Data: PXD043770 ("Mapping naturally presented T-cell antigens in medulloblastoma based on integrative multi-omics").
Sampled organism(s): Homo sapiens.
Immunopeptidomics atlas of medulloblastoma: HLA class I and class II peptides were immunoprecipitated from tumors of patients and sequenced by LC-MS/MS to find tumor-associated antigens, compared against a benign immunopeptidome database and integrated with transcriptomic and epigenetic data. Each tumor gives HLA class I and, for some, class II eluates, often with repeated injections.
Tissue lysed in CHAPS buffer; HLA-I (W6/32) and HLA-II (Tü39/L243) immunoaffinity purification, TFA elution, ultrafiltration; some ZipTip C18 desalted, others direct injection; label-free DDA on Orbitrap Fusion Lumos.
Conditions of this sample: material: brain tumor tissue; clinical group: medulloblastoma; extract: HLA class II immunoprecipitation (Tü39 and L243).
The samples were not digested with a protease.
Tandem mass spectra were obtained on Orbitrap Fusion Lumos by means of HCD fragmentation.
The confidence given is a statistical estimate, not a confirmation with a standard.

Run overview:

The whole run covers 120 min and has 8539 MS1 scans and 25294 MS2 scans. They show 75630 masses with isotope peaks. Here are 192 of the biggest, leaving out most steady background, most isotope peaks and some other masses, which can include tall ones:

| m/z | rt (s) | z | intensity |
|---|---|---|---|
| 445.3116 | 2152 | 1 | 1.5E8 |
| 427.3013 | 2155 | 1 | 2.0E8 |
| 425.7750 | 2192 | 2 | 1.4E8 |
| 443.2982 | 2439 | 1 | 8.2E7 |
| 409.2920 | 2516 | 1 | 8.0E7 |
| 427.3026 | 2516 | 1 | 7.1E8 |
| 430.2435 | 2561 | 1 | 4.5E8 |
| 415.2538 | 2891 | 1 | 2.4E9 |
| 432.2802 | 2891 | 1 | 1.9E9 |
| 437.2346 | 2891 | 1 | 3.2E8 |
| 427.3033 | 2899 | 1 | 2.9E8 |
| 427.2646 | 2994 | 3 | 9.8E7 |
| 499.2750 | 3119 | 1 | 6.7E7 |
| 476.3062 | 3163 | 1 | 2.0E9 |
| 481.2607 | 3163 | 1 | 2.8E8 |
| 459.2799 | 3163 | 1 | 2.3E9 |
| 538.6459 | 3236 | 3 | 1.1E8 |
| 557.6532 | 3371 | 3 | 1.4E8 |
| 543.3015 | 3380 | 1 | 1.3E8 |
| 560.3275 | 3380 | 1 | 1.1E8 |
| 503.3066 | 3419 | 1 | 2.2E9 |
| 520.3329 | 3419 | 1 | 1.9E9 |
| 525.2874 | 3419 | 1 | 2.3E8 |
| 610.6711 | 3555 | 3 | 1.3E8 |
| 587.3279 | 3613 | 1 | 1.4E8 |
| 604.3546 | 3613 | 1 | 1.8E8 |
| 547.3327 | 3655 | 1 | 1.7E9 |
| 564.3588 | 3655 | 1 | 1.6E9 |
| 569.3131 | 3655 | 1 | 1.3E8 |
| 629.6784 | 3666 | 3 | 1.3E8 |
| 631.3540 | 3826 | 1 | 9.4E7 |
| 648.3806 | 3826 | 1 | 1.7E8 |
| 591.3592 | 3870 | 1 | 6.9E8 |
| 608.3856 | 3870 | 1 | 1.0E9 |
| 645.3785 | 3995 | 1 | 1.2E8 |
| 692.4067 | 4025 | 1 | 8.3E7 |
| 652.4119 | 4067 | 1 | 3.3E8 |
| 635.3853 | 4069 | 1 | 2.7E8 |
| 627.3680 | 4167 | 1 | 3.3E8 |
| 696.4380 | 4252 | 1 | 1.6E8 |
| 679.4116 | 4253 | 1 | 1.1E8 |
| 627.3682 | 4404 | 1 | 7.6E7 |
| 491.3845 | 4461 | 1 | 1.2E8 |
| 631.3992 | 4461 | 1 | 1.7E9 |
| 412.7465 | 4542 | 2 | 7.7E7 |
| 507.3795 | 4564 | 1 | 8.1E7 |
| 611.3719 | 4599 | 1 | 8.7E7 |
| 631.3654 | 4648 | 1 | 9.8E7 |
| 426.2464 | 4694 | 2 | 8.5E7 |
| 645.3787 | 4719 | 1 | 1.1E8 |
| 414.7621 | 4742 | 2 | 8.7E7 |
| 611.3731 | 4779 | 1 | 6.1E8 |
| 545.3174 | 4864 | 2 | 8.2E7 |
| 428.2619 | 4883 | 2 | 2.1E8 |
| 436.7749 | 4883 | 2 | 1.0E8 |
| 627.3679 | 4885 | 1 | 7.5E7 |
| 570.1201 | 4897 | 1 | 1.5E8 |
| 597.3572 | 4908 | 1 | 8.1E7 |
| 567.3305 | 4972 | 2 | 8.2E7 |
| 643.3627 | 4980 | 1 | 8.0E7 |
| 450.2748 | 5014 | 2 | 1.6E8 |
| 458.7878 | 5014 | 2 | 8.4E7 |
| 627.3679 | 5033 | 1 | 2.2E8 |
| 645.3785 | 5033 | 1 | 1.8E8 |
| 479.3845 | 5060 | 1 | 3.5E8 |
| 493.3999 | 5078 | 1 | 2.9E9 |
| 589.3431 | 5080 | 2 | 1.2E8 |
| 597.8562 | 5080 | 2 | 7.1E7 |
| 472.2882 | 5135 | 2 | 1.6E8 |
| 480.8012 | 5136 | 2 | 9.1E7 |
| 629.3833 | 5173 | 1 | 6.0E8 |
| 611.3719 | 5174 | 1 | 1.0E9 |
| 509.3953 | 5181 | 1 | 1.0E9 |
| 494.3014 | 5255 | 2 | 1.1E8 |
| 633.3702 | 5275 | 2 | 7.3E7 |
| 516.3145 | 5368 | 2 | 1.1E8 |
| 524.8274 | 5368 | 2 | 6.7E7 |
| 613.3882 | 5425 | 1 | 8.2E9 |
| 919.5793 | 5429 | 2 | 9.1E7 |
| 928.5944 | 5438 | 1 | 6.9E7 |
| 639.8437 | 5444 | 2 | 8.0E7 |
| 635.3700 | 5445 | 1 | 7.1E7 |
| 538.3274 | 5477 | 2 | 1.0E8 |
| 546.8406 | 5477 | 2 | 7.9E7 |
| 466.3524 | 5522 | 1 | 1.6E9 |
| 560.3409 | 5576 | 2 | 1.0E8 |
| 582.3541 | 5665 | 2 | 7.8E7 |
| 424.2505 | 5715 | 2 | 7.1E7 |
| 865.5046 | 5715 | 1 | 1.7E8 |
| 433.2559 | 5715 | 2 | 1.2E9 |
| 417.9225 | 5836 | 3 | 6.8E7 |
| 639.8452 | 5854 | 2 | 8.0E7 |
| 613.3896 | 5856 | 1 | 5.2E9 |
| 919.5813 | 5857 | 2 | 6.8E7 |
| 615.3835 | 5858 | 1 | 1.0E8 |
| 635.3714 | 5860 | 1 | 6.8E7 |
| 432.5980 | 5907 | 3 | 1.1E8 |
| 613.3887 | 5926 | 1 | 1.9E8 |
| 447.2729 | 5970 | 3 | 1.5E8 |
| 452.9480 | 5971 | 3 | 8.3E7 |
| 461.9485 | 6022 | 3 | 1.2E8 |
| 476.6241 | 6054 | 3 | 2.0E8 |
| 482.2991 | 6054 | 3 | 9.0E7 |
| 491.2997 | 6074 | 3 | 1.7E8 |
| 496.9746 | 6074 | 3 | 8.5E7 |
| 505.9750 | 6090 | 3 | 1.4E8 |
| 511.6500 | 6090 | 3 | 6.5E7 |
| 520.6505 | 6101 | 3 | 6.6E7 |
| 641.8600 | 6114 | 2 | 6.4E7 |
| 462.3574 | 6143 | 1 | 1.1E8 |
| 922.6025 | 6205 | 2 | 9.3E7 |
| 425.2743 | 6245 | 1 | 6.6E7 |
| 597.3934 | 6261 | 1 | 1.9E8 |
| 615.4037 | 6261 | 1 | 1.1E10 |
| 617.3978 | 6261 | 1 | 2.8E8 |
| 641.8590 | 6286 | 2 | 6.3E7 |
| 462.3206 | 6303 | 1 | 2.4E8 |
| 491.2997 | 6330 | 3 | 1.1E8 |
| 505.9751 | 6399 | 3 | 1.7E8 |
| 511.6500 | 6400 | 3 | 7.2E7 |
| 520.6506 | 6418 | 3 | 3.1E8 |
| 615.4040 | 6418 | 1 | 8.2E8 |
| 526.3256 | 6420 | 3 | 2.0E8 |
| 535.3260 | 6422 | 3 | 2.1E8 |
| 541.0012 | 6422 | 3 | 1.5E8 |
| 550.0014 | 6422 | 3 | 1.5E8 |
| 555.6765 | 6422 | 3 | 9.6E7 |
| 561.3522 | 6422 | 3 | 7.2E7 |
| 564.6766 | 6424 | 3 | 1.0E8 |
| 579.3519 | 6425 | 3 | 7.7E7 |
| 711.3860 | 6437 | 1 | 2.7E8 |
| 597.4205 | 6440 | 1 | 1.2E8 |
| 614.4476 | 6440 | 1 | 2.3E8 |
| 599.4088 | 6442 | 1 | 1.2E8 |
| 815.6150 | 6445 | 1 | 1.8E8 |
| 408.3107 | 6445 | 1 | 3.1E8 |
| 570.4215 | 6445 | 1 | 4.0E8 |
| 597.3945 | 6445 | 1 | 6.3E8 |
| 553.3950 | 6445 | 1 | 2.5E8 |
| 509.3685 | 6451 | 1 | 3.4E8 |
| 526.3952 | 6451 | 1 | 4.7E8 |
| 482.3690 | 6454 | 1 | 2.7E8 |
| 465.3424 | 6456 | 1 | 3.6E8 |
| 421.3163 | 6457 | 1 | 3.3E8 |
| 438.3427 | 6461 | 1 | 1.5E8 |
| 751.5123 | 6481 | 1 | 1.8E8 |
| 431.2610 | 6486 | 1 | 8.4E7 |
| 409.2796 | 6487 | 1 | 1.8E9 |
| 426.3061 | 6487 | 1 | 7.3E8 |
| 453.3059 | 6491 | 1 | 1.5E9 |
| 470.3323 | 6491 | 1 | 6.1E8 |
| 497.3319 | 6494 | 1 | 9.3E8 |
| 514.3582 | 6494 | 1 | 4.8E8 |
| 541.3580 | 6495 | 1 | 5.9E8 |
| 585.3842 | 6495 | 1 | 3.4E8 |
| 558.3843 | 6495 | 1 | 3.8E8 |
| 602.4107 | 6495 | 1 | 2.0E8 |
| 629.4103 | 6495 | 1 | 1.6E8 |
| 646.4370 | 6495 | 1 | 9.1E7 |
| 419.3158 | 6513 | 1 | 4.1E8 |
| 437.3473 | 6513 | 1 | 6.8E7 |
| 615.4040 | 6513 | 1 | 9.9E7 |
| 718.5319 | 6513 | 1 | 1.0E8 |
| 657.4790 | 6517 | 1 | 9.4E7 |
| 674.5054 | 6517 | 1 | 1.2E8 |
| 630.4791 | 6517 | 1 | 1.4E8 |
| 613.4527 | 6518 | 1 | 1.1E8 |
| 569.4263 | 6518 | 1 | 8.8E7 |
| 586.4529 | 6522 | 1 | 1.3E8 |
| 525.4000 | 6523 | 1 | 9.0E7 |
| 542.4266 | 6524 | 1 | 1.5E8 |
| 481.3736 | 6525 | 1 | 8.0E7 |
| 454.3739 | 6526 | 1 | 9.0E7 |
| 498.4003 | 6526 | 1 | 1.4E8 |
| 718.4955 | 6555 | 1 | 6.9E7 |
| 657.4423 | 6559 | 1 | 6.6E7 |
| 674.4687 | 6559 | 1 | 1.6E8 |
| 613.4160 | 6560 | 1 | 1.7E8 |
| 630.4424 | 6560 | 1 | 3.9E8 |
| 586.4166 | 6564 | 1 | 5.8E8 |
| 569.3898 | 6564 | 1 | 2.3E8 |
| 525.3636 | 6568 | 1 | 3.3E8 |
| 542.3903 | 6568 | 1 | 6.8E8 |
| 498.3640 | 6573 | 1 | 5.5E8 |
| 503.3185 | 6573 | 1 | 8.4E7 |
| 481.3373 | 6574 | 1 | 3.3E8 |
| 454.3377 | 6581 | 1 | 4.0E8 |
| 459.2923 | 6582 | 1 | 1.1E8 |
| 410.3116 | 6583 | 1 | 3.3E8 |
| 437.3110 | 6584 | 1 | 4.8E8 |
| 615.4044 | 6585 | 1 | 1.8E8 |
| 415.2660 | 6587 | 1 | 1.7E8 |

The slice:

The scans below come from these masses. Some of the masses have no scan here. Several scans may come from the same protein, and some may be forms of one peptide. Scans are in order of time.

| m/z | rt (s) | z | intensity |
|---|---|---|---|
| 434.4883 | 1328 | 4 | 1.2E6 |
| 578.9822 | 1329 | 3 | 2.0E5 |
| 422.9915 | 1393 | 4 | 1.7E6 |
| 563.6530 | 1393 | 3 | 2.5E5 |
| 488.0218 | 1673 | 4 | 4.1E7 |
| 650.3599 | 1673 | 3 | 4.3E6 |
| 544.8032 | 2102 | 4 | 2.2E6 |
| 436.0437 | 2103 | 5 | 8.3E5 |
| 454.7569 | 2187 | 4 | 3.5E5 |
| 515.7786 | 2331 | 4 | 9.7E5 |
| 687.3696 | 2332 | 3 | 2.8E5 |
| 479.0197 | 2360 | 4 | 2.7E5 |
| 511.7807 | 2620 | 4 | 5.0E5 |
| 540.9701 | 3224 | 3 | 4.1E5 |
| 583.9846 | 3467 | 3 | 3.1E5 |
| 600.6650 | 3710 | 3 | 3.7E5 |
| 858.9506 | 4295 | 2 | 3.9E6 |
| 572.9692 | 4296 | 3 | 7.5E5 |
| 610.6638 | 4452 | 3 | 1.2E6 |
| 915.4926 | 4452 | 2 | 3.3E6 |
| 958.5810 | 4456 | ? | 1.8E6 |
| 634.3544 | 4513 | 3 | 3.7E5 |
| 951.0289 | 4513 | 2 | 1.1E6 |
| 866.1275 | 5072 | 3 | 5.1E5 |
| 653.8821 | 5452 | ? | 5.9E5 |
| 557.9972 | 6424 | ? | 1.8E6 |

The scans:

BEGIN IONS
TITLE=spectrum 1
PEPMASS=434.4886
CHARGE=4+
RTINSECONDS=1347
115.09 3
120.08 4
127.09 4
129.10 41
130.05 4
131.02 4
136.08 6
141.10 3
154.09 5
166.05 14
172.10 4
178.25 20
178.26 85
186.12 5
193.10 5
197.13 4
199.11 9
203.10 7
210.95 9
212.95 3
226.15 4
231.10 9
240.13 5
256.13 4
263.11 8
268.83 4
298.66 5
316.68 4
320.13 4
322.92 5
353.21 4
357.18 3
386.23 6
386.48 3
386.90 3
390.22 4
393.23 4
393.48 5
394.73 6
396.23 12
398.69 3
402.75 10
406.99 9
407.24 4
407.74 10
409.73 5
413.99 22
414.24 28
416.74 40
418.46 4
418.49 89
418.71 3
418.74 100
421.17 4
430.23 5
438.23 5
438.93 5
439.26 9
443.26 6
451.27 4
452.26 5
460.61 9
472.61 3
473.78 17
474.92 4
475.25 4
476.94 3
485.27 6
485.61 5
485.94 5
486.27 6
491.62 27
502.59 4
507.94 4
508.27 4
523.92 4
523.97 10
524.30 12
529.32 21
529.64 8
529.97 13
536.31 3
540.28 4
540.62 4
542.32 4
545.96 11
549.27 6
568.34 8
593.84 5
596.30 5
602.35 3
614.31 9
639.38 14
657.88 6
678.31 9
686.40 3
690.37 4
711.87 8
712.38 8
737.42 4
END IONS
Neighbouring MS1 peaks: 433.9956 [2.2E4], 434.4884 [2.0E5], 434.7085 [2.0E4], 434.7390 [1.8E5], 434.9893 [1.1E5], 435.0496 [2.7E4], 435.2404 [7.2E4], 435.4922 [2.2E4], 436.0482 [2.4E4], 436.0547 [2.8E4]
Plausible peptides:
#1 GYRVRVTPKEKTGPM[+15.9949] [0.99]
Assignments:
y1: 166.05
y2: 263.11
y3: 320.13
y4: 421.17
y5: 549.27
y6: 678.31
b5²⁺: 316.68
b7²⁺: 416.74
b9²⁺: 529.32
b9³⁺: 353.21
b10²⁺: 593.84
b10³⁺: 396.23
b11²⁺: 657.88
b11³⁺: 438.93
b12³⁺: 472.61
b13³⁺: 491.62
b14³⁺: 523.97
y2-CH4SO: 199.11
y3-CH4SO: 256.13
y4-CH4SO: 357.18
y5-CH4SO: 485.27
y6-CH4SO: 614.31
b7-H2O²⁺: 407.74
a2: 193.10
p-CH4SO⁴⁺: 418.49
p-NH3⁴⁺: 430.23
imm(Y): 136.08
p-CH4SO⁴⁺ M+1: 418.74
b14³⁺ M+1: 524.30

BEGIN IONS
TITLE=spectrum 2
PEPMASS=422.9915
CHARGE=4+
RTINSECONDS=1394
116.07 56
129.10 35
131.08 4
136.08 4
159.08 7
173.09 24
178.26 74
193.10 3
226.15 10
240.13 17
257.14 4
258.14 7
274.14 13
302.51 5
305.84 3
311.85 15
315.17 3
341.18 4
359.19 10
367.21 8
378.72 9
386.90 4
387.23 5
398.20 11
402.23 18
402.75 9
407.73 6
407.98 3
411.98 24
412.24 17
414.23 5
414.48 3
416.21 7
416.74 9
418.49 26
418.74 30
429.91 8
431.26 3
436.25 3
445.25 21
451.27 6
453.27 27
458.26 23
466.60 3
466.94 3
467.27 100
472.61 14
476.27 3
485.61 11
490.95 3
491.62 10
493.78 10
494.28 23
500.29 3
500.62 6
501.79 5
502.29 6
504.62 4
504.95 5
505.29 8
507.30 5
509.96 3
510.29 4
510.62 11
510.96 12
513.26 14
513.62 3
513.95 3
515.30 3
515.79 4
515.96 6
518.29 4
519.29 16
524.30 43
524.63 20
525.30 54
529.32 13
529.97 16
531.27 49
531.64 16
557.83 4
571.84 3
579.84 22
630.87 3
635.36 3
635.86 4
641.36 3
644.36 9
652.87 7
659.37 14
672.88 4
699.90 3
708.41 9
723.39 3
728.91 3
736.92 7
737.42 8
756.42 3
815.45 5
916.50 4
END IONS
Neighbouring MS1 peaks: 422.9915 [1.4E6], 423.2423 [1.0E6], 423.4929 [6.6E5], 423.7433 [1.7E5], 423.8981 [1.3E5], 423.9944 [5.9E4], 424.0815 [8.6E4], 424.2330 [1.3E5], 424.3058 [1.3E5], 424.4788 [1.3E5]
Plausible peptides:
#1 TGYRVRVTPKEKTGP [0.99]
Assignments:
y1: 116.07
y2: 173.09
y3: 274.14
y4: 402.23
y5: 531.27
y6: 659.37
y7: 756.42
y7²⁺: 378.72
y13³⁺: 510.96
y14³⁺: 529.97
b2: 159.08
b6²⁺: 367.21
b7²⁺: 416.74
b8²⁺: 467.27
b8³⁺: 311.85
b9²⁺: 515.79
b10²⁺: 579.84
b10³⁺: 386.90
b11²⁺: 644.36
b11³⁺: 429.91
b12²⁺: 708.41
b12³⁺: 472.61
b14³⁺: 525.30
y5-H2O: 513.26
y5-H2O²⁺: 257.14
y6-H2O: 641.36
b7-NH3: 815.45
b7-H2O²⁺: 407.73
b8-NH3: 916.50
b8-H2O²⁺: 458.26
b11-H2O²⁺: 635.36
b12-NH3²⁺: 699.90
a2: 131.08
p-H2O⁴⁺: 418.49
p-NH3⁴⁺: 418.74
internal-PK: 226.15
internal-KE-H2O: 240.13
internal-KE: 258.14
internal-EKT-H2O: 341.18
internal-EKT: 359.19
internal-EKTG: 416.21
imm(Y): 136.08
b10³⁺ M+1: 387.23
b11-H2O²⁺ M+1: 635.86

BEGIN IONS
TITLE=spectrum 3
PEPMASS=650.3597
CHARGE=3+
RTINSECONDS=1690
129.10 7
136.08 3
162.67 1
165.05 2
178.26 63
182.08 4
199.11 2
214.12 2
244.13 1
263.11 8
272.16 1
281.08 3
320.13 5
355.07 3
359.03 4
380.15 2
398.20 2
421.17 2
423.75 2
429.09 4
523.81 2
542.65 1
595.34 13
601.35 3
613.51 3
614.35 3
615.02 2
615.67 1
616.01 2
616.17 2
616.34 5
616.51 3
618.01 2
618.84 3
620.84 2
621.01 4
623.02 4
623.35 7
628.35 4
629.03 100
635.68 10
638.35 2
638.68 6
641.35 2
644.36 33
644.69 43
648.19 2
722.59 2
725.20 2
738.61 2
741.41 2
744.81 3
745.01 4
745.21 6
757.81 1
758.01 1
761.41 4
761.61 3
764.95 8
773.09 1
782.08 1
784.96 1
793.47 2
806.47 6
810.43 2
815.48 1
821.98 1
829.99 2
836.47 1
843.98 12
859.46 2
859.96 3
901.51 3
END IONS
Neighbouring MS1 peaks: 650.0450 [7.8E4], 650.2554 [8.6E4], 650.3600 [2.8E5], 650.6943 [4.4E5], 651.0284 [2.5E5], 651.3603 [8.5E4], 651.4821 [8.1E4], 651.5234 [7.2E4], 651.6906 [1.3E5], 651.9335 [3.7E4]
Against scan 1, this peptide measures about 214.13 Da heavier. The peaks in common include that scan's y2, y3 and y4. Moved by the same mass, divided by the ion's charge: scan 1's b5²⁺ to 423.75 (b7²⁺ here), b7²⁺ to 523.81 (b9²⁺ here), b11²⁺ to 764.95 (b13²⁺ here).
Plausible peptides:
#1 LTGYRVRVTPKEKTGPM[+15.9949] [0.90]
Assignments:
y2: 263.11
y3: 320.13
y4: 421.17
b3: 272.16
b7²⁺: 423.75
b9²⁺: 523.81
b13²⁺: 764.95
b14²⁺: 815.48
b15²⁺: 843.98
y2-CH4SO: 199.11
y15-NH3²⁺: 859.46
b14-H2O²⁺: 806.47
p-CH4SO³⁺: 629.03
p-H2O³⁺: 644.36
p-NH3³⁺: 644.69
imm(Y): 136.08
y15-NH3²⁺ M+1: 859.96

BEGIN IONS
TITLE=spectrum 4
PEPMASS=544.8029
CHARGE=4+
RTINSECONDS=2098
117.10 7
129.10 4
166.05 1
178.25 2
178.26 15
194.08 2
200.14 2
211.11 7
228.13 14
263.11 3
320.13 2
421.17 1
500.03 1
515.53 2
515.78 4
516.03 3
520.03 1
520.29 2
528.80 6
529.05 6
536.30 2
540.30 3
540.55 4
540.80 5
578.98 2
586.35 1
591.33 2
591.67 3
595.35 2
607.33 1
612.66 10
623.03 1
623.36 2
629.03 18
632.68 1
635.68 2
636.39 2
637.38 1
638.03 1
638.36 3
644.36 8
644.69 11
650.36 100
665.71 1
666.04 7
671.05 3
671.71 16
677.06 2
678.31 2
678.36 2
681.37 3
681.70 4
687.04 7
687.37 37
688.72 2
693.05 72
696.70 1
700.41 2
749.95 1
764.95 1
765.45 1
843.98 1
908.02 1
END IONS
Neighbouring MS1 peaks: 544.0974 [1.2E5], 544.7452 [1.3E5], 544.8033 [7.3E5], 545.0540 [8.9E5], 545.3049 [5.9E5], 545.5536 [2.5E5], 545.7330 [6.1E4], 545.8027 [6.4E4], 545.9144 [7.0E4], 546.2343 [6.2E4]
Compared with scan 3, the neutral mass is about 227.13 Da heavier. The peaks in common include scan 3's y2, y3 and y4. Shifted by that mass, divided by the ion's charge: scan 3's b9²⁺ to 637.38 (b11²⁺ here).
Plausible peptides:
#1 VQLTGYRVRVTPKEKTGPM[+15.9949] [0.99]
Assignments:
y1: 166.05
y2: 263.11
y3: 320.13
y4: 421.17
y6: 678.31
y15³⁺: 578.98
y16³⁺: 612.66
y17³⁺: 650.36
y18³⁺: 693.05
y18⁴⁺: 520.03
b2: 228.13
b11²⁺: 637.38
b13²⁺: 749.95
b18³⁺: 671.05
b2-NH3: 211.11
b9-NH3²⁺: 528.80
a2: 200.14
p-H2O⁴⁺: 540.30
p-NH3⁴⁺: 540.55
y18⁴⁺ M+1: 520.29
p-NH3⁴⁺ M+1: 540.80

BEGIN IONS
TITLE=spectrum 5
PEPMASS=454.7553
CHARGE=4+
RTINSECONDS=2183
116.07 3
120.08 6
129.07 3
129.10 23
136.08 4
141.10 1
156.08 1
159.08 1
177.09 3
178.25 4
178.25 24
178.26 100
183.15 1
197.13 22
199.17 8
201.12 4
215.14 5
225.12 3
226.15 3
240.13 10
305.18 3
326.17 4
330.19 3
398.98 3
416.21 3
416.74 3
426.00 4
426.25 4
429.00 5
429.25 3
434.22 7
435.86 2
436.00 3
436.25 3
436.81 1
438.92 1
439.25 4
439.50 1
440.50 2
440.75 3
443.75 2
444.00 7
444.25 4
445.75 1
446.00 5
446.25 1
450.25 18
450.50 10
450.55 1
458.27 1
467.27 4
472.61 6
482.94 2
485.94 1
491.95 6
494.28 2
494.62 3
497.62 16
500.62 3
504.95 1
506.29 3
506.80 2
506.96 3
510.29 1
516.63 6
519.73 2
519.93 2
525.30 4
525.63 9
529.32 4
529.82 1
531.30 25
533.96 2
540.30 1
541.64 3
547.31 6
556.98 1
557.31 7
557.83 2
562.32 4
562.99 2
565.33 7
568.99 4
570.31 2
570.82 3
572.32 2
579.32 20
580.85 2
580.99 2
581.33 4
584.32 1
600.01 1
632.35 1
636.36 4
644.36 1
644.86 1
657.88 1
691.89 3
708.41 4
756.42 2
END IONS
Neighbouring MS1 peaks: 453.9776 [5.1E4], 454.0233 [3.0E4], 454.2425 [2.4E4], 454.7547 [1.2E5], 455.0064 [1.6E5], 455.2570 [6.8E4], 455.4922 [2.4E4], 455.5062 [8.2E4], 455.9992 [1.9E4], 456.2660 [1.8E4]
Plausible peptides:
#1 [-17.0265]-QLTGYRVRVTPKEKTG [0.99]
Assignments:
y2: 177.09
y3: 305.18
y4: 434.22
y5: 562.32
y6²⁺: 330.19
y10²⁺: 557.83
y13³⁺: 497.62
y14³⁺: 531.30
y15³⁺: 568.99
b2: 225.12
b3: 326.17
b10²⁺: 579.32
b12²⁺: 691.89
b13²⁺: 756.42
b14³⁺: 547.31
b15³⁺: 580.99
y2-H2O: 159.08
y4-H2O: 416.21
y12-H2O²⁺: 708.41
b10-H2O²⁺: 570.31
a2: 197.13
p-H2O⁴⁺: 450.25
imm(Y): 136.08
p-H2O⁴⁺ M+1: 450.50

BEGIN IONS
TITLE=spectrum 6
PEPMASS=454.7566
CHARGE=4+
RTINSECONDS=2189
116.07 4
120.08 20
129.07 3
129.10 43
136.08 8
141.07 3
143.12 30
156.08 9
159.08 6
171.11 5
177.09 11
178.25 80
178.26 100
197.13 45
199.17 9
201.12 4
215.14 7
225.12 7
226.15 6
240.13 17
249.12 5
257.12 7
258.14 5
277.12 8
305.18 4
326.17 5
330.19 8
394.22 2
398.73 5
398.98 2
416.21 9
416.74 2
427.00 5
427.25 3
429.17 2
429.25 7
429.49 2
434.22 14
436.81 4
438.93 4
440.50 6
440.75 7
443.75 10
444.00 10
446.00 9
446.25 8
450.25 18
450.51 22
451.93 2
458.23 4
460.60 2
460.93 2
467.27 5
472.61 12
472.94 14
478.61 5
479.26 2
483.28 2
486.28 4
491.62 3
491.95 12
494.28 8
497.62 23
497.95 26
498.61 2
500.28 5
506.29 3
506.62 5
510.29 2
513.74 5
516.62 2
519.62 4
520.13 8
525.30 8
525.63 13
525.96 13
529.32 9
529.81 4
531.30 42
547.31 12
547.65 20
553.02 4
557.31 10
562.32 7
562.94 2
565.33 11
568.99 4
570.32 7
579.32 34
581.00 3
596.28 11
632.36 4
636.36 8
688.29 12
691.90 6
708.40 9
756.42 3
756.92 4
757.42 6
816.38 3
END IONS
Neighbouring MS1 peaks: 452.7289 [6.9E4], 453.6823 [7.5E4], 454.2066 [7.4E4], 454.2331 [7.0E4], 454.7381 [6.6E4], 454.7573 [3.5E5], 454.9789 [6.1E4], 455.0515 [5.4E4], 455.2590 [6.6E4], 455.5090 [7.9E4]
The same precursor as scan 5 and at about the same time. Shared peaks include scan 5's y2, y3, y4, y5, y6²⁺, y13³⁺, y14³⁺ and y15³⁺.
Plausible peptides:
#1 [-17.0265]-QLTGYRVRVTPKEKTG [0.99]
Assignments:
y2: 177.09
y3: 305.18
y4: 434.22
y5: 562.32
y6²⁺: 330.19
y12³⁺: 478.61
y13³⁺: 497.62
y14³⁺: 531.30
y14⁴⁺: 398.73
y15³⁺: 568.99
y15⁴⁺: 427.00
b2: 225.12
b3: 326.17
b8²⁺: 479.26
b10²⁺: 579.32
b12²⁺: 691.90
b13²⁺: 756.42
b14³⁺: 547.31
b15³⁺: 581.00
y2-H2O: 159.08
y4-H2O: 416.21
y12-H2O²⁺: 708.40
b10-H2O²⁺: 570.32
a2: 197.13
p-H2O⁴⁺: 450.25
imm(Y): 136.08
y14⁴⁺ M+1: 398.98
y15⁴⁺ M+1: 427.25
p-H2O⁴⁺ M+1: 450.51
y13³⁺ M+1: 497.95
b14³⁺ M+1: 547.65
b13²⁺ M+1: 756.92
b13²⁺ M+2: 757.42

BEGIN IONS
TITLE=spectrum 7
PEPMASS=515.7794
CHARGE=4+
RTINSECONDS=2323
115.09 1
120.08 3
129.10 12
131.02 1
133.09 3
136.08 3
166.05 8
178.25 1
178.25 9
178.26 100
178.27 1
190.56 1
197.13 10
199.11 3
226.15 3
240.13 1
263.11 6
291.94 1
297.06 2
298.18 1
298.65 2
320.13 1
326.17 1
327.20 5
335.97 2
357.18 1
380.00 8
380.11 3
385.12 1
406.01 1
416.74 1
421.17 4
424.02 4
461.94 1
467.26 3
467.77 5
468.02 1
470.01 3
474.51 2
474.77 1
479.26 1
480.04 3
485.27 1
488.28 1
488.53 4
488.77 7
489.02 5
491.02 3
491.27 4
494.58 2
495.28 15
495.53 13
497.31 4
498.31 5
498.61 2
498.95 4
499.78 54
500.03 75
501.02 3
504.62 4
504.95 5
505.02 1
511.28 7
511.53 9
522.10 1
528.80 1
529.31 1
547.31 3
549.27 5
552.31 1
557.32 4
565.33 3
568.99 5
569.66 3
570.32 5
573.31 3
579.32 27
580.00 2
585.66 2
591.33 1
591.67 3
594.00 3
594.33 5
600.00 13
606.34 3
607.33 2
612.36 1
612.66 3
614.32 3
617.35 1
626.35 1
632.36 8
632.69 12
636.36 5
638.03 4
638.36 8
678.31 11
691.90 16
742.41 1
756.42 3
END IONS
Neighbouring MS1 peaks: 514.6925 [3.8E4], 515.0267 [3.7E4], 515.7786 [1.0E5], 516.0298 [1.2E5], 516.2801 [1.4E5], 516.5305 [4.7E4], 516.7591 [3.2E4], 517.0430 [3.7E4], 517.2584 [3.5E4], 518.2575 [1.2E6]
Relative to scan 3, the neutral mass is about 111.03 Da heavier. Recurring here: scan 3's y2, y3 and y4. Shifted by that mass, divided by the ion's charge: scan 3's b7²⁺ to 479.26 (b8²⁺ here), b9²⁺ to 579.32 (b10²⁺ here).
Plausible peptides:
#1 [-17.0265]-QLTGYRVRVTPKEKTGPM[+15.9949] [0.99]
Assignments:
y1: 166.05
y2: 263.11
y3: 320.13
y4: 421.17
y5: 549.27
y6: 678.31
y16³⁺: 612.66
b3: 326.17
b8²⁺: 479.26
b9²⁺: 528.80
b10²⁺: 579.32
b12²⁺: 691.90
b13²⁺: 756.42
b13³⁺: 504.62
b14³⁺: 547.31
b16³⁺: 600.00
b17³⁺: 632.36
y2-CH4SO: 199.11
y4-CH4SO: 357.18
y5-CH4SO: 485.27
y6-CH4SO: 614.32
y7-CH4SO: 742.41
b10-H2O²⁺: 570.32
a2: 197.13
a3: 298.18
p-CH4SO⁴⁺: 499.78
p-H2O⁴⁺: 511.28
p-NH3⁴⁺: 511.53
internal-TPK: 327.20
imm(Y): 136.08
p-CH4SO⁴⁺ M+1: 500.03
b13³⁺ M+1: 504.95
b17³⁺ M+1: 632.69

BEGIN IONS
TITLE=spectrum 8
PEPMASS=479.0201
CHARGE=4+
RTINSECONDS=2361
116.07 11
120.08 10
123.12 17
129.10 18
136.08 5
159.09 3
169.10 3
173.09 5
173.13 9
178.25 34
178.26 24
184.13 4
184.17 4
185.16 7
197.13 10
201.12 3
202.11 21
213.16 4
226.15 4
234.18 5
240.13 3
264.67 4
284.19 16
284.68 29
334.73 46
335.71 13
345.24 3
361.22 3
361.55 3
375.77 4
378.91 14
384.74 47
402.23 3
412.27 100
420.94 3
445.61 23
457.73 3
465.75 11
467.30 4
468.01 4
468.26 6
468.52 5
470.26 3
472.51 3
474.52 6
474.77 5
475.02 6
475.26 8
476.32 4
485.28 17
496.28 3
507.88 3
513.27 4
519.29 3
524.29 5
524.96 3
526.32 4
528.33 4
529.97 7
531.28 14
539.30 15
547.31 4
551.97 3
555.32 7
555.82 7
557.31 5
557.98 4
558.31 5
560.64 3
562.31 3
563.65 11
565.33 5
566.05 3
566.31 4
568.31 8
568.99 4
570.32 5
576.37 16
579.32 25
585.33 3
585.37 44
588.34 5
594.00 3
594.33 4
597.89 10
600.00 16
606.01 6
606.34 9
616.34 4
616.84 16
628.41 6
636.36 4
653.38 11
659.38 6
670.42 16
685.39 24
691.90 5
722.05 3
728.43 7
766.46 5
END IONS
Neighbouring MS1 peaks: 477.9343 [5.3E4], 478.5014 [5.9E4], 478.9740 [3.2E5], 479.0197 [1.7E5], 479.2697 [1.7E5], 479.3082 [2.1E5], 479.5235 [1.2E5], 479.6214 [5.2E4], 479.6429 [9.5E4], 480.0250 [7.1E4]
Against scan 6, the neutral mass is about 97.05 Da heavier. Shared peaks include that scan's b10²⁺, b12²⁺ and b14³⁺. Moved by the same mass, divided by the ion's charge: that scan's y3 to 402.23 (y4 here), y4 to 531.28 (y5 here), y5 to 659.38 (y6 here), y13³⁺ to 529.97 (y14³⁺ here), y14³⁺ to 563.65 (y15³⁺ here).
Plausible peptides:
#1 [-17.0265]-QLTGYRVRVTPKEKTGP [0.90]
Assignments:
y1: 116.07
y2: 173.09
y4: 402.23
y5: 531.28
y6: 659.38
y14³⁺: 529.97
y15³⁺: 563.65
b10²⁺: 579.32
b12²⁺: 691.90
b14³⁺: 547.31
b16³⁺: 600.00
y5-H2O: 513.27
b8-H2O²⁺: 470.26
b10-H2O²⁺: 570.32
a2: 197.13
p-H2O⁴⁺: 474.52
p-NH3⁴⁺: 474.77
imm(Y): 136.08
p-NH3⁴⁺ M+1: 475.02
p-NH3⁴⁺ M+2: 475.26

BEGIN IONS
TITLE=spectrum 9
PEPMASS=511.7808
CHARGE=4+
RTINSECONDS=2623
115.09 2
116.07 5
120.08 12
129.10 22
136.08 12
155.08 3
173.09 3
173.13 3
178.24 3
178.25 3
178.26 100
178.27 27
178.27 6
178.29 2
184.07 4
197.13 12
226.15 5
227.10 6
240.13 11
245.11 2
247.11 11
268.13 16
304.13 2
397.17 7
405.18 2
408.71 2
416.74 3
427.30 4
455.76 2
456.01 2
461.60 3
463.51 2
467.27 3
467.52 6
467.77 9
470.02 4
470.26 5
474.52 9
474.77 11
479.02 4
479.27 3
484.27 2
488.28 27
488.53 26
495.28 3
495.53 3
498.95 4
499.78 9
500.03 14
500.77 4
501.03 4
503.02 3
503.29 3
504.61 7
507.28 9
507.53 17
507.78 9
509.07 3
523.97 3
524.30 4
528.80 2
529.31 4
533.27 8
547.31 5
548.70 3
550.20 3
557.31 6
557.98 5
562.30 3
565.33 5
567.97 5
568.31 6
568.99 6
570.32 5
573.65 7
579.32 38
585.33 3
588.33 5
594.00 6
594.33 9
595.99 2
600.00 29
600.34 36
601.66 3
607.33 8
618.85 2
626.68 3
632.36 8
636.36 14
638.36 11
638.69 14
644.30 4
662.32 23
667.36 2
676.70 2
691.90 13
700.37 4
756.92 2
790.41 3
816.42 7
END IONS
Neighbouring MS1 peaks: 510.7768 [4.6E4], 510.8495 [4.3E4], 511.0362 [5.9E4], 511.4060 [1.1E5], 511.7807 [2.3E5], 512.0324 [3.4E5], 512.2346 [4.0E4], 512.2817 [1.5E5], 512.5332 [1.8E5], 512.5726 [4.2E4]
Against scan 7, this peptide measures about 15.99 Da lighter. Shared peaks include that scan's b8²⁺, b9²⁺, b10²⁺, b12²⁺, b13³⁺, b14³⁺, b16³⁺ and b17³⁺. Moved by the same mass: that scan's y2 to 247.11, y3 to 304.13, y4 to 405.18, y5 to 533.27, y6 to 662.32.
Plausible peptides:
#1 [-17.0265]-QLTGYRVRVTPKEKTGPM [0.99]
Assignments:
y2: 247.11
y3: 304.13
y4: 405.18
y5: 533.27
y6: 662.32
y7: 790.41
y15³⁺: 573.65
y16³⁺: 607.33
b8²⁺: 479.27
b9²⁺: 528.80
b10²⁺: 579.32
b12²⁺: 691.90
b12³⁺: 461.60
b13³⁺: 504.61
b14³⁺: 547.31
b16³⁺: 600.00
b17³⁺: 632.36
y6-H2O: 644.30
b8-H2O²⁺: 470.26
b10-H2O²⁺: 570.32
b11-H2O²⁺: 618.85
a2: 197.13
p-H2O⁴⁺: 507.28
p-NH3⁴⁺: 507.53
imm(Y): 136.08
p-NH3⁴⁺ M+1: 507.78
b16³⁺ M+1: 600.34

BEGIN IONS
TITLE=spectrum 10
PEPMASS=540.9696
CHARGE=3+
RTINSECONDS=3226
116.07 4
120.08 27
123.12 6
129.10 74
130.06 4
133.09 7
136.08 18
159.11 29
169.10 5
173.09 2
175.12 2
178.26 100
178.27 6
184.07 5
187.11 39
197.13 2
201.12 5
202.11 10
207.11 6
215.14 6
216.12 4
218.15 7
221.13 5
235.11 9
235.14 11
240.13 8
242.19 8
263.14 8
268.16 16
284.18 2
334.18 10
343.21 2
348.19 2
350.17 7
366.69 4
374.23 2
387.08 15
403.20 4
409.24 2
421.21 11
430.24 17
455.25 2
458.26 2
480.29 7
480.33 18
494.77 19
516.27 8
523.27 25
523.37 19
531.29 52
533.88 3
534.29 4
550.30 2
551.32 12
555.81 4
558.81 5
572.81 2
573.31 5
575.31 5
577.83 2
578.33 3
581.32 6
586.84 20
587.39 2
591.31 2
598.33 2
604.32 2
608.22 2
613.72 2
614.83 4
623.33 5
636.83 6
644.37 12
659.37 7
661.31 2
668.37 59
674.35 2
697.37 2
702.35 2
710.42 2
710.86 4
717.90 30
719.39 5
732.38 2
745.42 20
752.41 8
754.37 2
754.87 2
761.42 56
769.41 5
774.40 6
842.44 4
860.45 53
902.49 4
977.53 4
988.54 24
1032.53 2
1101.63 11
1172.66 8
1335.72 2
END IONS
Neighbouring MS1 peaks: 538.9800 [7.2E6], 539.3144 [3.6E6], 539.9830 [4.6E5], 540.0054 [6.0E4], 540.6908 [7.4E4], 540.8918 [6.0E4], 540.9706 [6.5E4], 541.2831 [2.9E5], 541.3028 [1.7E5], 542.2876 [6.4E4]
Plausible peptides:
#1 VSVYALKDTLTSRPA [0.99]
Assignments:
y3: 343.21
y4: 430.24
y5: 531.29
y6: 644.37
y7: 745.42
y8: 860.45
y9: 988.54
y9²⁺: 494.77
y10: 1101.63
y10²⁺: 551.32
y11: 1172.66
y11²⁺: 586.84
y12: 1335.72
y12²⁺: 668.37
y14²⁺: 761.42
b2: 187.11
b9: 977.53
b13²⁺: 717.90
y4-NH3²⁺: 207.11
y8-H2O: 842.44
y11-H2O²⁺: 577.83
y12-H2O²⁺: 659.37
y14-H2O²⁺: 752.41
b2-H2O: 169.10
b3-H2O: 268.16
a2: 159.11
internal-TL-H2O: 197.13
internal-TL: 215.14
internal-YA: 235.11
internal-VY-CO: 235.14
internal-LK: 242.19
internal-VY: 263.14
internal-VYA: 334.18
internal-YAL: 348.19
internal-SVY: 350.17
internal-SVYA: 421.21
internal-LKDT: 458.26
imm(Y): 136.08

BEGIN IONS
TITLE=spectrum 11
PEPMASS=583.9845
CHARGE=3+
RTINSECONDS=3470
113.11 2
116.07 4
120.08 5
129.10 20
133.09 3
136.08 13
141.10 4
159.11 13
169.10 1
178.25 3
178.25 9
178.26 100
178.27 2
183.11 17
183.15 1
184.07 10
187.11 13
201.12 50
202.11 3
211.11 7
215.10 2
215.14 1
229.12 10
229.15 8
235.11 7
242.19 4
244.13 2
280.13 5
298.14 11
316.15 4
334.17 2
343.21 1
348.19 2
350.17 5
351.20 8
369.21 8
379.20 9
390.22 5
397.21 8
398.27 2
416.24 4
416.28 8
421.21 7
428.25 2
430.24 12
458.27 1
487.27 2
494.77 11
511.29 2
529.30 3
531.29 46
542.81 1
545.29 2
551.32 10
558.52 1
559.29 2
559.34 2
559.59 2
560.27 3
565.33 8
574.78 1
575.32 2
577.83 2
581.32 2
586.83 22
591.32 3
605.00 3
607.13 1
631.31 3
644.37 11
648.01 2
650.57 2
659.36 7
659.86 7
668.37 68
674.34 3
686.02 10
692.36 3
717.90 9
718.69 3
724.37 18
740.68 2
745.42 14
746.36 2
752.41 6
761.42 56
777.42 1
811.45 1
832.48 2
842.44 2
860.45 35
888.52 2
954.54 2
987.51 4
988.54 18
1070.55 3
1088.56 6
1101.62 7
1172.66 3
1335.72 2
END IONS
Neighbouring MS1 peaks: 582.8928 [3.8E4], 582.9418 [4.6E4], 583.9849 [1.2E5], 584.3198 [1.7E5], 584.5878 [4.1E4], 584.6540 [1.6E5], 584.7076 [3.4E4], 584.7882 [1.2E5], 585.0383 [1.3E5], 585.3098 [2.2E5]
Relative to scan 10, the neutral mass is about 129.04 Da heavier. Recurring here: that scan's y9²⁺, y10, y10²⁺, y11, y11²⁺, y12, y12²⁺ and y14²⁺. Shifted by that mass: that scan's b2 to 316.15 (b3 here).
Plausible peptides:
#1 EVSVYALKDTLTSRPA [0.99]
Assignments:
y2: 187.11
y3: 343.21
y4: 430.24
y5: 531.29
y6: 644.37
y7: 745.42
y8: 860.45
y9: 988.54
y9²⁺: 494.77
y10: 1101.62
y10²⁺: 551.32
y11: 1172.66
y11²⁺: 586.83
y12: 1335.72
y12²⁺: 668.37
y13²⁺: 717.90
y14²⁺: 761.42
b2: 229.12
b3: 316.15
y2-H2O: 169.10
y8-H2O: 842.44
y11-H2O²⁺: 577.83
y12-H2O²⁺: 659.36
y14-H2O²⁺: 752.41
b2-H2O: 211.11
b3-H2O: 298.14
b4-H2O: 397.21
b5-H2O: 560.27
b6-H2O: 631.31
b9-H2O: 987.51
b10-H2O: 1088.56
a2: 201.12
internal-TL: 215.14
internal-YA: 235.11
internal-LK: 242.19
internal-KD: 244.13
internal-VYA: 334.17
internal-YAL: 348.19
internal-SVY: 350.17
internal-SVYA: 421.21
internal-ALKD: 428.25
imm(Y): 136.08
y12-H2O²⁺ M+1: 659.86

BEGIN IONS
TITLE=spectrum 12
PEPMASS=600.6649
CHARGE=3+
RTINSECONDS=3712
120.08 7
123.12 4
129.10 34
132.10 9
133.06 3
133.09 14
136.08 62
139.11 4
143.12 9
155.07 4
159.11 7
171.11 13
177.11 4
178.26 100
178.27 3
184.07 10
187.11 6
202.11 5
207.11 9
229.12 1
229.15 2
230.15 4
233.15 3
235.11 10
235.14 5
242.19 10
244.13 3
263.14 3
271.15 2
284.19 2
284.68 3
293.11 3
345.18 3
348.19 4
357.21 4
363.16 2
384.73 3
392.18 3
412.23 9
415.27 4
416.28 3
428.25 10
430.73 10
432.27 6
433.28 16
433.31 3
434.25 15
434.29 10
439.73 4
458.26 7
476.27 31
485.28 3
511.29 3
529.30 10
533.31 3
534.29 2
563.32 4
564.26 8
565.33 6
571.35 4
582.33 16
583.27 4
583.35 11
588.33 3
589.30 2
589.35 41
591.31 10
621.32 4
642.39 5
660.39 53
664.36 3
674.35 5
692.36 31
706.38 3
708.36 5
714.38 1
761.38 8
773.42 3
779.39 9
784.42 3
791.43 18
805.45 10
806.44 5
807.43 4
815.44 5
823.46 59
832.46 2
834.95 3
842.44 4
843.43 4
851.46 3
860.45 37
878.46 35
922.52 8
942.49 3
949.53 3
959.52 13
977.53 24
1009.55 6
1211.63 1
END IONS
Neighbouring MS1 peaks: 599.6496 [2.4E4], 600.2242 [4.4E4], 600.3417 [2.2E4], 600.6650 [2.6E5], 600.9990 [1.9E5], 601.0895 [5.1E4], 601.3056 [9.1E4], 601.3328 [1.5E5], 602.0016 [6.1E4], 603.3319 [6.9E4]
Plausible peptides:
#1 VATKYEVSVYALKDTL [0.99]
Assignments:
y1: 132.10
y2: 233.15
y4: 476.27
y5: 589.35
y6: 660.39
y7: 823.46
y7²⁺: 412.23
y8: 922.52
y9: 1009.55
y14²⁺: 815.44
b2: 171.11
b5: 563.32
b6: 692.36
b7: 791.43
b8: 878.46
b8²⁺: 439.73
b9: 977.53
b11: 1211.63
b14²⁺: 784.42
b15²⁺: 834.95
y4-H2O: 458.26
y5-H2O: 571.35
y6-H2O: 642.39
y7-H2O: 805.45
y15-NH3²⁺: 842.44
b6-H2O: 674.35
b7-H2O: 773.42
b8-H2O: 860.45
b8-H2O²⁺: 430.73
b9-H2O: 959.52
a2: 143.12
a6: 664.36
a9: 949.53
internal-VS-CO: 159.11
internal-VS: 187.11
internal-YA-CO: 207.11
internal-EV: 229.12
internal-TK: 230.15
internal-YA: 235.11
internal-VY-CO: 235.14
internal-LK: 242.19
internal-KD: 244.13
internal-VY: 263.14
internal-YE: 293.11
internal-KDT: 345.18
internal-YAL: 348.19
internal-LKD: 357.21
internal-YEV: 392.18
internal-ALKD: 428.25
imm(Y): 136.08

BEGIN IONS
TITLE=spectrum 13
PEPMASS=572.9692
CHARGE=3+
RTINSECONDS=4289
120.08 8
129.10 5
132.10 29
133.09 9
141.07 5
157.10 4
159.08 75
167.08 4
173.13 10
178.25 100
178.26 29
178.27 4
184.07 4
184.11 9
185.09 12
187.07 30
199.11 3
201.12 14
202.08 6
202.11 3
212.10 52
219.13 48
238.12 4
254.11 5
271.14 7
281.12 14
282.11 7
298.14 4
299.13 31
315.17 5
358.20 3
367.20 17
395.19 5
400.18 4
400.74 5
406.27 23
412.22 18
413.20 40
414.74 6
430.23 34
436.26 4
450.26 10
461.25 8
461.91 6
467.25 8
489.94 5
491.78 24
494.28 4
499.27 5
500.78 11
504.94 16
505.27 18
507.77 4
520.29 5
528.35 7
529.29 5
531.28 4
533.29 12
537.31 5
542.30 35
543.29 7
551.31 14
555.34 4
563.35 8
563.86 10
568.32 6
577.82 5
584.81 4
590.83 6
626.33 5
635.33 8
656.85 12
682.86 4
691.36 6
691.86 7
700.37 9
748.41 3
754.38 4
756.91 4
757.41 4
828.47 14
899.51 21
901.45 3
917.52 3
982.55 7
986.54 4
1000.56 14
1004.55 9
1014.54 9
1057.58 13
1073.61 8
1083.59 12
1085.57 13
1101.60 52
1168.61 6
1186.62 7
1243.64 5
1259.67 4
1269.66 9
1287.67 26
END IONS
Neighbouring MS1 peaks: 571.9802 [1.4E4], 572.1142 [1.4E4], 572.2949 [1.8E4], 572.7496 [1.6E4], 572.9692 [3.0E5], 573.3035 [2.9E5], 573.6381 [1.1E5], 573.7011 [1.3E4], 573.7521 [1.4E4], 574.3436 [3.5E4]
Plausible peptides:
#1 DAPSNLRFLATTPNSL [0.99]
Assignments:
y1: 132.10
y2: 219.13
y4: 430.23
y5: 531.28
b2: 187.07
b7: 754.38
b8: 901.45
b9: 1014.54
b9²⁺: 507.77
b10: 1085.57
b10²⁺: 543.29
b11: 1186.62
b12: 1287.67
y2-H2O: 201.12
y3-H2O: 315.17
y4-H2O: 412.22
y4-NH3: 413.20
y10-H2O: 1101.60
y10-H2O²⁺: 551.31
y14-H2O²⁺: 756.91
b11-H2O: 1168.61
b11-H2O²⁺: 584.81
b12-H2O: 1269.66
b12-H2O²⁺: 635.33
a2: 159.08
a9: 986.54
a10: 1057.58
a12: 1259.67
internal-PSN-H2O: 281.12
internal-PSN: 299.13
internal-TPNS: 400.18
internal-PSNLR: 568.32
imm(F): 120.08
y14-H2O²⁺ M+1: 757.41

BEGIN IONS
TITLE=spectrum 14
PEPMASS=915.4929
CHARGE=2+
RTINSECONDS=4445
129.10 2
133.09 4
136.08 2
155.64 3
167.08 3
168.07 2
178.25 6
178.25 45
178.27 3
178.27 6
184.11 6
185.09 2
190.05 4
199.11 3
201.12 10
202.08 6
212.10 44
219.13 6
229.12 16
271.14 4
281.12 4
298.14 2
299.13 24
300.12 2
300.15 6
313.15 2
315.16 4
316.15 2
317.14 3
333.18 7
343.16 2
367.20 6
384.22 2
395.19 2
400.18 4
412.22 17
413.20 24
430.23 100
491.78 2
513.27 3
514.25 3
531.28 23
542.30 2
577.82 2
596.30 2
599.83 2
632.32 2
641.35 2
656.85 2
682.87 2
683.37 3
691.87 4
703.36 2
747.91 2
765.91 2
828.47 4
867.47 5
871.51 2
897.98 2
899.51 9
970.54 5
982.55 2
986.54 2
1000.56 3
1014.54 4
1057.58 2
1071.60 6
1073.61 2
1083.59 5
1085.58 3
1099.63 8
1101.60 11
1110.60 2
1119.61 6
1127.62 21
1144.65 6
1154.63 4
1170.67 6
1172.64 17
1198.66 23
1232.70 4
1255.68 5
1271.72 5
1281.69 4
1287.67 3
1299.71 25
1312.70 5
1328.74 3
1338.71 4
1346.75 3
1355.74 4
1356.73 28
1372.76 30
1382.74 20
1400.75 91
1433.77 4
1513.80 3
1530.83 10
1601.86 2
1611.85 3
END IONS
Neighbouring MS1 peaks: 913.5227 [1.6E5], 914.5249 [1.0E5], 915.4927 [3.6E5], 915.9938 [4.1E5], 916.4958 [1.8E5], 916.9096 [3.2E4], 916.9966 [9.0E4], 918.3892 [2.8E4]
Compared with scan 13, the neutral mass is about 113.09 Da heavier. Recurring here: that scan's y2, y4 and y5. Shifted by that mass: that scan's b2 to 300.15 (b3 here), b7 to 867.47 (b8 here), b8 to 1014.54 (b9 here), b9 to 1127.62 (b10 here), b10 to 1198.66 (b11 here).
Plausible peptides:
#1 IDAPSNLRFLATTPNSL [0.99]
Assignments:
y2: 219.13
y3: 333.18
y4: 430.23
y5: 531.28
y6: 632.32
y7: 703.36
y10: 1119.61
y11: 1232.70
y12: 1346.75
y13: 1433.77
y14: 1530.83
y14²⁺: 765.91
y15: 1601.86
b2: 229.12
b3: 300.15
b8: 867.47
b9: 1014.54
b10: 1127.62
b11: 1198.66
b11²⁺: 599.83
b12: 1299.71
b13: 1400.75
b15: 1611.85
y3-H2O: 315.16
y3-NH3: 316.15
y4-H2O: 412.22
y4-NH3: 413.20
y5-H2O: 513.27
y5-NH3: 514.25
y10-H2O: 1101.60
y12-H2O: 1328.74
y14-NH3: 1513.80
b10-NH3: 1110.60
b12-H2O: 1281.69
b12-H2O²⁺: 641.35
b13-H2O: 1382.74
b13-H2O²⁺: 691.87
a2: 201.12
a9: 986.54
a10: 1099.63
a11: 1170.67
a13: 1372.76
internal-PS-H2O: 167.08
internal-PN-CO: 184.11
internal-PS: 185.09
internal-TP: 199.11
internal-SN: 202.08
internal-PN: 212.10
internal-PSN-H2O: 281.12
internal-PSN: 299.13
internal-TPN: 313.15
internal-TPNS: 400.18

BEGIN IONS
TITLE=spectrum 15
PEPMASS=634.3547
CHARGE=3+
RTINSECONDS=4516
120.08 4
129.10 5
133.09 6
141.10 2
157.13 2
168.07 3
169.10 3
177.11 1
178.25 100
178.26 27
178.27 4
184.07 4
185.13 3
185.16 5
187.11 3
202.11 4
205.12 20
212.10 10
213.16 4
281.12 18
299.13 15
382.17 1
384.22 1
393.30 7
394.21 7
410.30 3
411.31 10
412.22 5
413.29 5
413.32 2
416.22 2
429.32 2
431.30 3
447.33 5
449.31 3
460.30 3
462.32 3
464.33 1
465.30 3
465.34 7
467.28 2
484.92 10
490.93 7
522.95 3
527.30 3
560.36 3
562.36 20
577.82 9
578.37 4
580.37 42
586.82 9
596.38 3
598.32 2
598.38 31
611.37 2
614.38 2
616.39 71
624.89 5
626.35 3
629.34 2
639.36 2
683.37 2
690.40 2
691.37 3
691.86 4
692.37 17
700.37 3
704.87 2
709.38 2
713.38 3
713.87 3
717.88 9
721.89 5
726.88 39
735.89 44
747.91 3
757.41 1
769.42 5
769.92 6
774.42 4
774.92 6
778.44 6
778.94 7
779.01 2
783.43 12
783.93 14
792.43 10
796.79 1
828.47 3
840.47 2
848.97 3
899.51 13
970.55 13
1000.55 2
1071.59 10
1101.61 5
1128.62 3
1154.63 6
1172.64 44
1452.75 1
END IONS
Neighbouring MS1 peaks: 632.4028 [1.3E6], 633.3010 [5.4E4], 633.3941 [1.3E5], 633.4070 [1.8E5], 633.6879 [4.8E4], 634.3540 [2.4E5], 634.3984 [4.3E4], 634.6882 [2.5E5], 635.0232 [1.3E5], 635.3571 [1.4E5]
Plausible peptides:
#1 APSNLRFLATTPNSLLVS [0.99]
Assignments:
y2: 205.12
b2: 169.10
b6: 639.36
b8: 899.51
b9: 970.55
b10: 1071.59
b11: 1172.64
b11²⁺: 586.82
b13²⁺: 692.37
b14²⁺: 735.89
b15²⁺: 792.43
b16²⁺: 848.97
y2-H2O: 187.11
b10-H2O²⁺: 527.30
b11-H2O: 1154.63
b11-H2O²⁺: 577.82
b12-H2O²⁺: 626.35
b13-H2O²⁺: 683.37
b14-H2O: 1452.75
b14-H2O²⁺: 726.88
b15-H2O²⁺: 783.43
a2: 141.10
internal-PSN-H2O: 281.12
internal-PSN: 299.13
internal-PSNL: 412.22
imm(F): 120.08
b15-H2O²⁺ M+1: 783.93

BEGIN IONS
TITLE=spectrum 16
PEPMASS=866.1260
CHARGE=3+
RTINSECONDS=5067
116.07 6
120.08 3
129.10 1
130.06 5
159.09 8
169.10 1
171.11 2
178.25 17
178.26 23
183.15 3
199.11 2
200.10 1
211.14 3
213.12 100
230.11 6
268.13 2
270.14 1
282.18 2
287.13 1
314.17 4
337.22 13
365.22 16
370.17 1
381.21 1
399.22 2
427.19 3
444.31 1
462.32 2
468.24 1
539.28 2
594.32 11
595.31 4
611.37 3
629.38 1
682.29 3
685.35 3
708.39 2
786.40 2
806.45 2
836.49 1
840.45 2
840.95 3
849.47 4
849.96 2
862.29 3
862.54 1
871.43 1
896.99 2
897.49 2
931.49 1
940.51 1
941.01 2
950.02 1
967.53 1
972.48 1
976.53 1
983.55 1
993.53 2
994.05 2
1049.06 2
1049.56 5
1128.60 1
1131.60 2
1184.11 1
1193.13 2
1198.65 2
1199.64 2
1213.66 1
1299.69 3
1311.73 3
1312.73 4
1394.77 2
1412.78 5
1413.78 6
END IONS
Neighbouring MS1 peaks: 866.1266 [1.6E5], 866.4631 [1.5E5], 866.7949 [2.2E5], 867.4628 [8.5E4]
Plausible peptides:
#1 IPAPTDLKFTQVTPTSLSAQWTPP [0.99]
Assignments:
y1: 116.07
y2: 213.12
y3: 314.17
b2: 211.14
b3: 282.18
b6: 595.31
b7: 708.39
b8: 836.49
b9: 983.55
b12: 1311.73
b13: 1412.78
b16²⁺: 849.47
b20²⁺: 1049.06
b13-H2O: 1394.77
b16-H2O²⁺: 840.45
b16-NH3²⁺: 840.95
b17-H2O²⁺: 896.99
b17-NH3²⁺: 897.49
b18-H2O²⁺: 940.51
b18-NH3²⁺: 941.01
b19-NH3²⁺: 976.53
b22-NH3²⁺: 1184.11
a2: 183.15
internal-PA: 169.10
internal-PT-CO: 171.11
internal-PT: 199.11
internal-AQ: 200.10
internal-TQ: 230.11
internal-APT: 270.14
internal-SAQ: 287.13
internal-VTPT: 399.22
imm(F): 120.08
imm(W): 159.09
b12 M+1: 1312.73
b13 M+1: 1413.78

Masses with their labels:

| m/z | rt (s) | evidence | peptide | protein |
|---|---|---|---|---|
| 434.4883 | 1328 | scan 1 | GYRVRVTPKEKTGPM[+15.9949] | FN1 |
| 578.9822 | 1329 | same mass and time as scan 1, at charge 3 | GYRVRVTPKEKTGPM[+15.9949] | FN1 |
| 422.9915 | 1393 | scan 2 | TGYRVRVTPKEKTGP | FN1 |
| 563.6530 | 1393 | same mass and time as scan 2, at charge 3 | TGYRVRVTPKEKTGP | FN1 |
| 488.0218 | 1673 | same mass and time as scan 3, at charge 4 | LTGYRVRVTPKEKTGPM[+15.9949] | FN1 |
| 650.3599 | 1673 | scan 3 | LTGYRVRVTPKEKTGPM[+15.9949] | FN1 |
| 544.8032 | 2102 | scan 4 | VQLTGYRVRVTPKEKTGPM[+15.9949] | FN1 |
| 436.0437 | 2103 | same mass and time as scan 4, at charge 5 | VQLTGYRVRVTPKEKTGPM[+15.9949] | FN1 |
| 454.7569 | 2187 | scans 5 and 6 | [-17.0265]-QLTGYRVRVTPKEKTG | FN1 |
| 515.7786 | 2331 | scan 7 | [-17.0265]-QLTGYRVRVTPKEKTGPM[+15.9949] | FN1 |
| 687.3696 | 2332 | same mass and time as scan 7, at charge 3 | [-17.0265]-QLTGYRVRVTPKEKTGPM[+15.9949] | FN1 |
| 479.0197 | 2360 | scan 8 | [-17.0265]-QLTGYRVRVTPKEKTGP | FN1 |
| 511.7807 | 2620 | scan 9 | [-17.0265]-QLTGYRVRVTPKEKTGPM | FN1 |
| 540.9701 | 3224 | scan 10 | VSVYALKDTLTSRPA | FN1 |
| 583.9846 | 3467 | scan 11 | EVSVYALKDTLTSRPA | FN1 |
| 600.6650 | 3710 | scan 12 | VATKYEVSVYALKDTL | FN1 |
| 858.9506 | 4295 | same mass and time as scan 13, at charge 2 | DAPSNLRFLATTPNSL | FN1 |
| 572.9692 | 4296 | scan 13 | DAPSNLRFLATTPNSL | FN1 |
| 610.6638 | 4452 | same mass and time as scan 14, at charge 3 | IDAPSNLRFLATTPNSL | FN1 |
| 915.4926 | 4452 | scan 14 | IDAPSNLRFLATTPNSL | FN1 |
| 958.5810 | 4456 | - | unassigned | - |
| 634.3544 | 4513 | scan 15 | APSNLRFLATTPNSLLVS | FN1 |
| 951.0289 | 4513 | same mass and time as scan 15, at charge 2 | APSNLRFLATTPNSLLVS | FN1 |
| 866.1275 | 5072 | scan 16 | IPAPTDLKFTQVTPTSLSAQWTPP | FN1 |
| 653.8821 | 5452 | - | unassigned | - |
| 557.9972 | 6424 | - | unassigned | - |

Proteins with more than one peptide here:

- Scans 1, 2, 3, 4, 5, 6, 7, 8, 9, 10, 11, 12, 13, 14, 15 and 16: 14 peptides of Fibronectin (FN1, P02751). These scans cover residues 1813-1836, 1838-1856, 1875-1895 and 1994-2013 of its 2477 residues.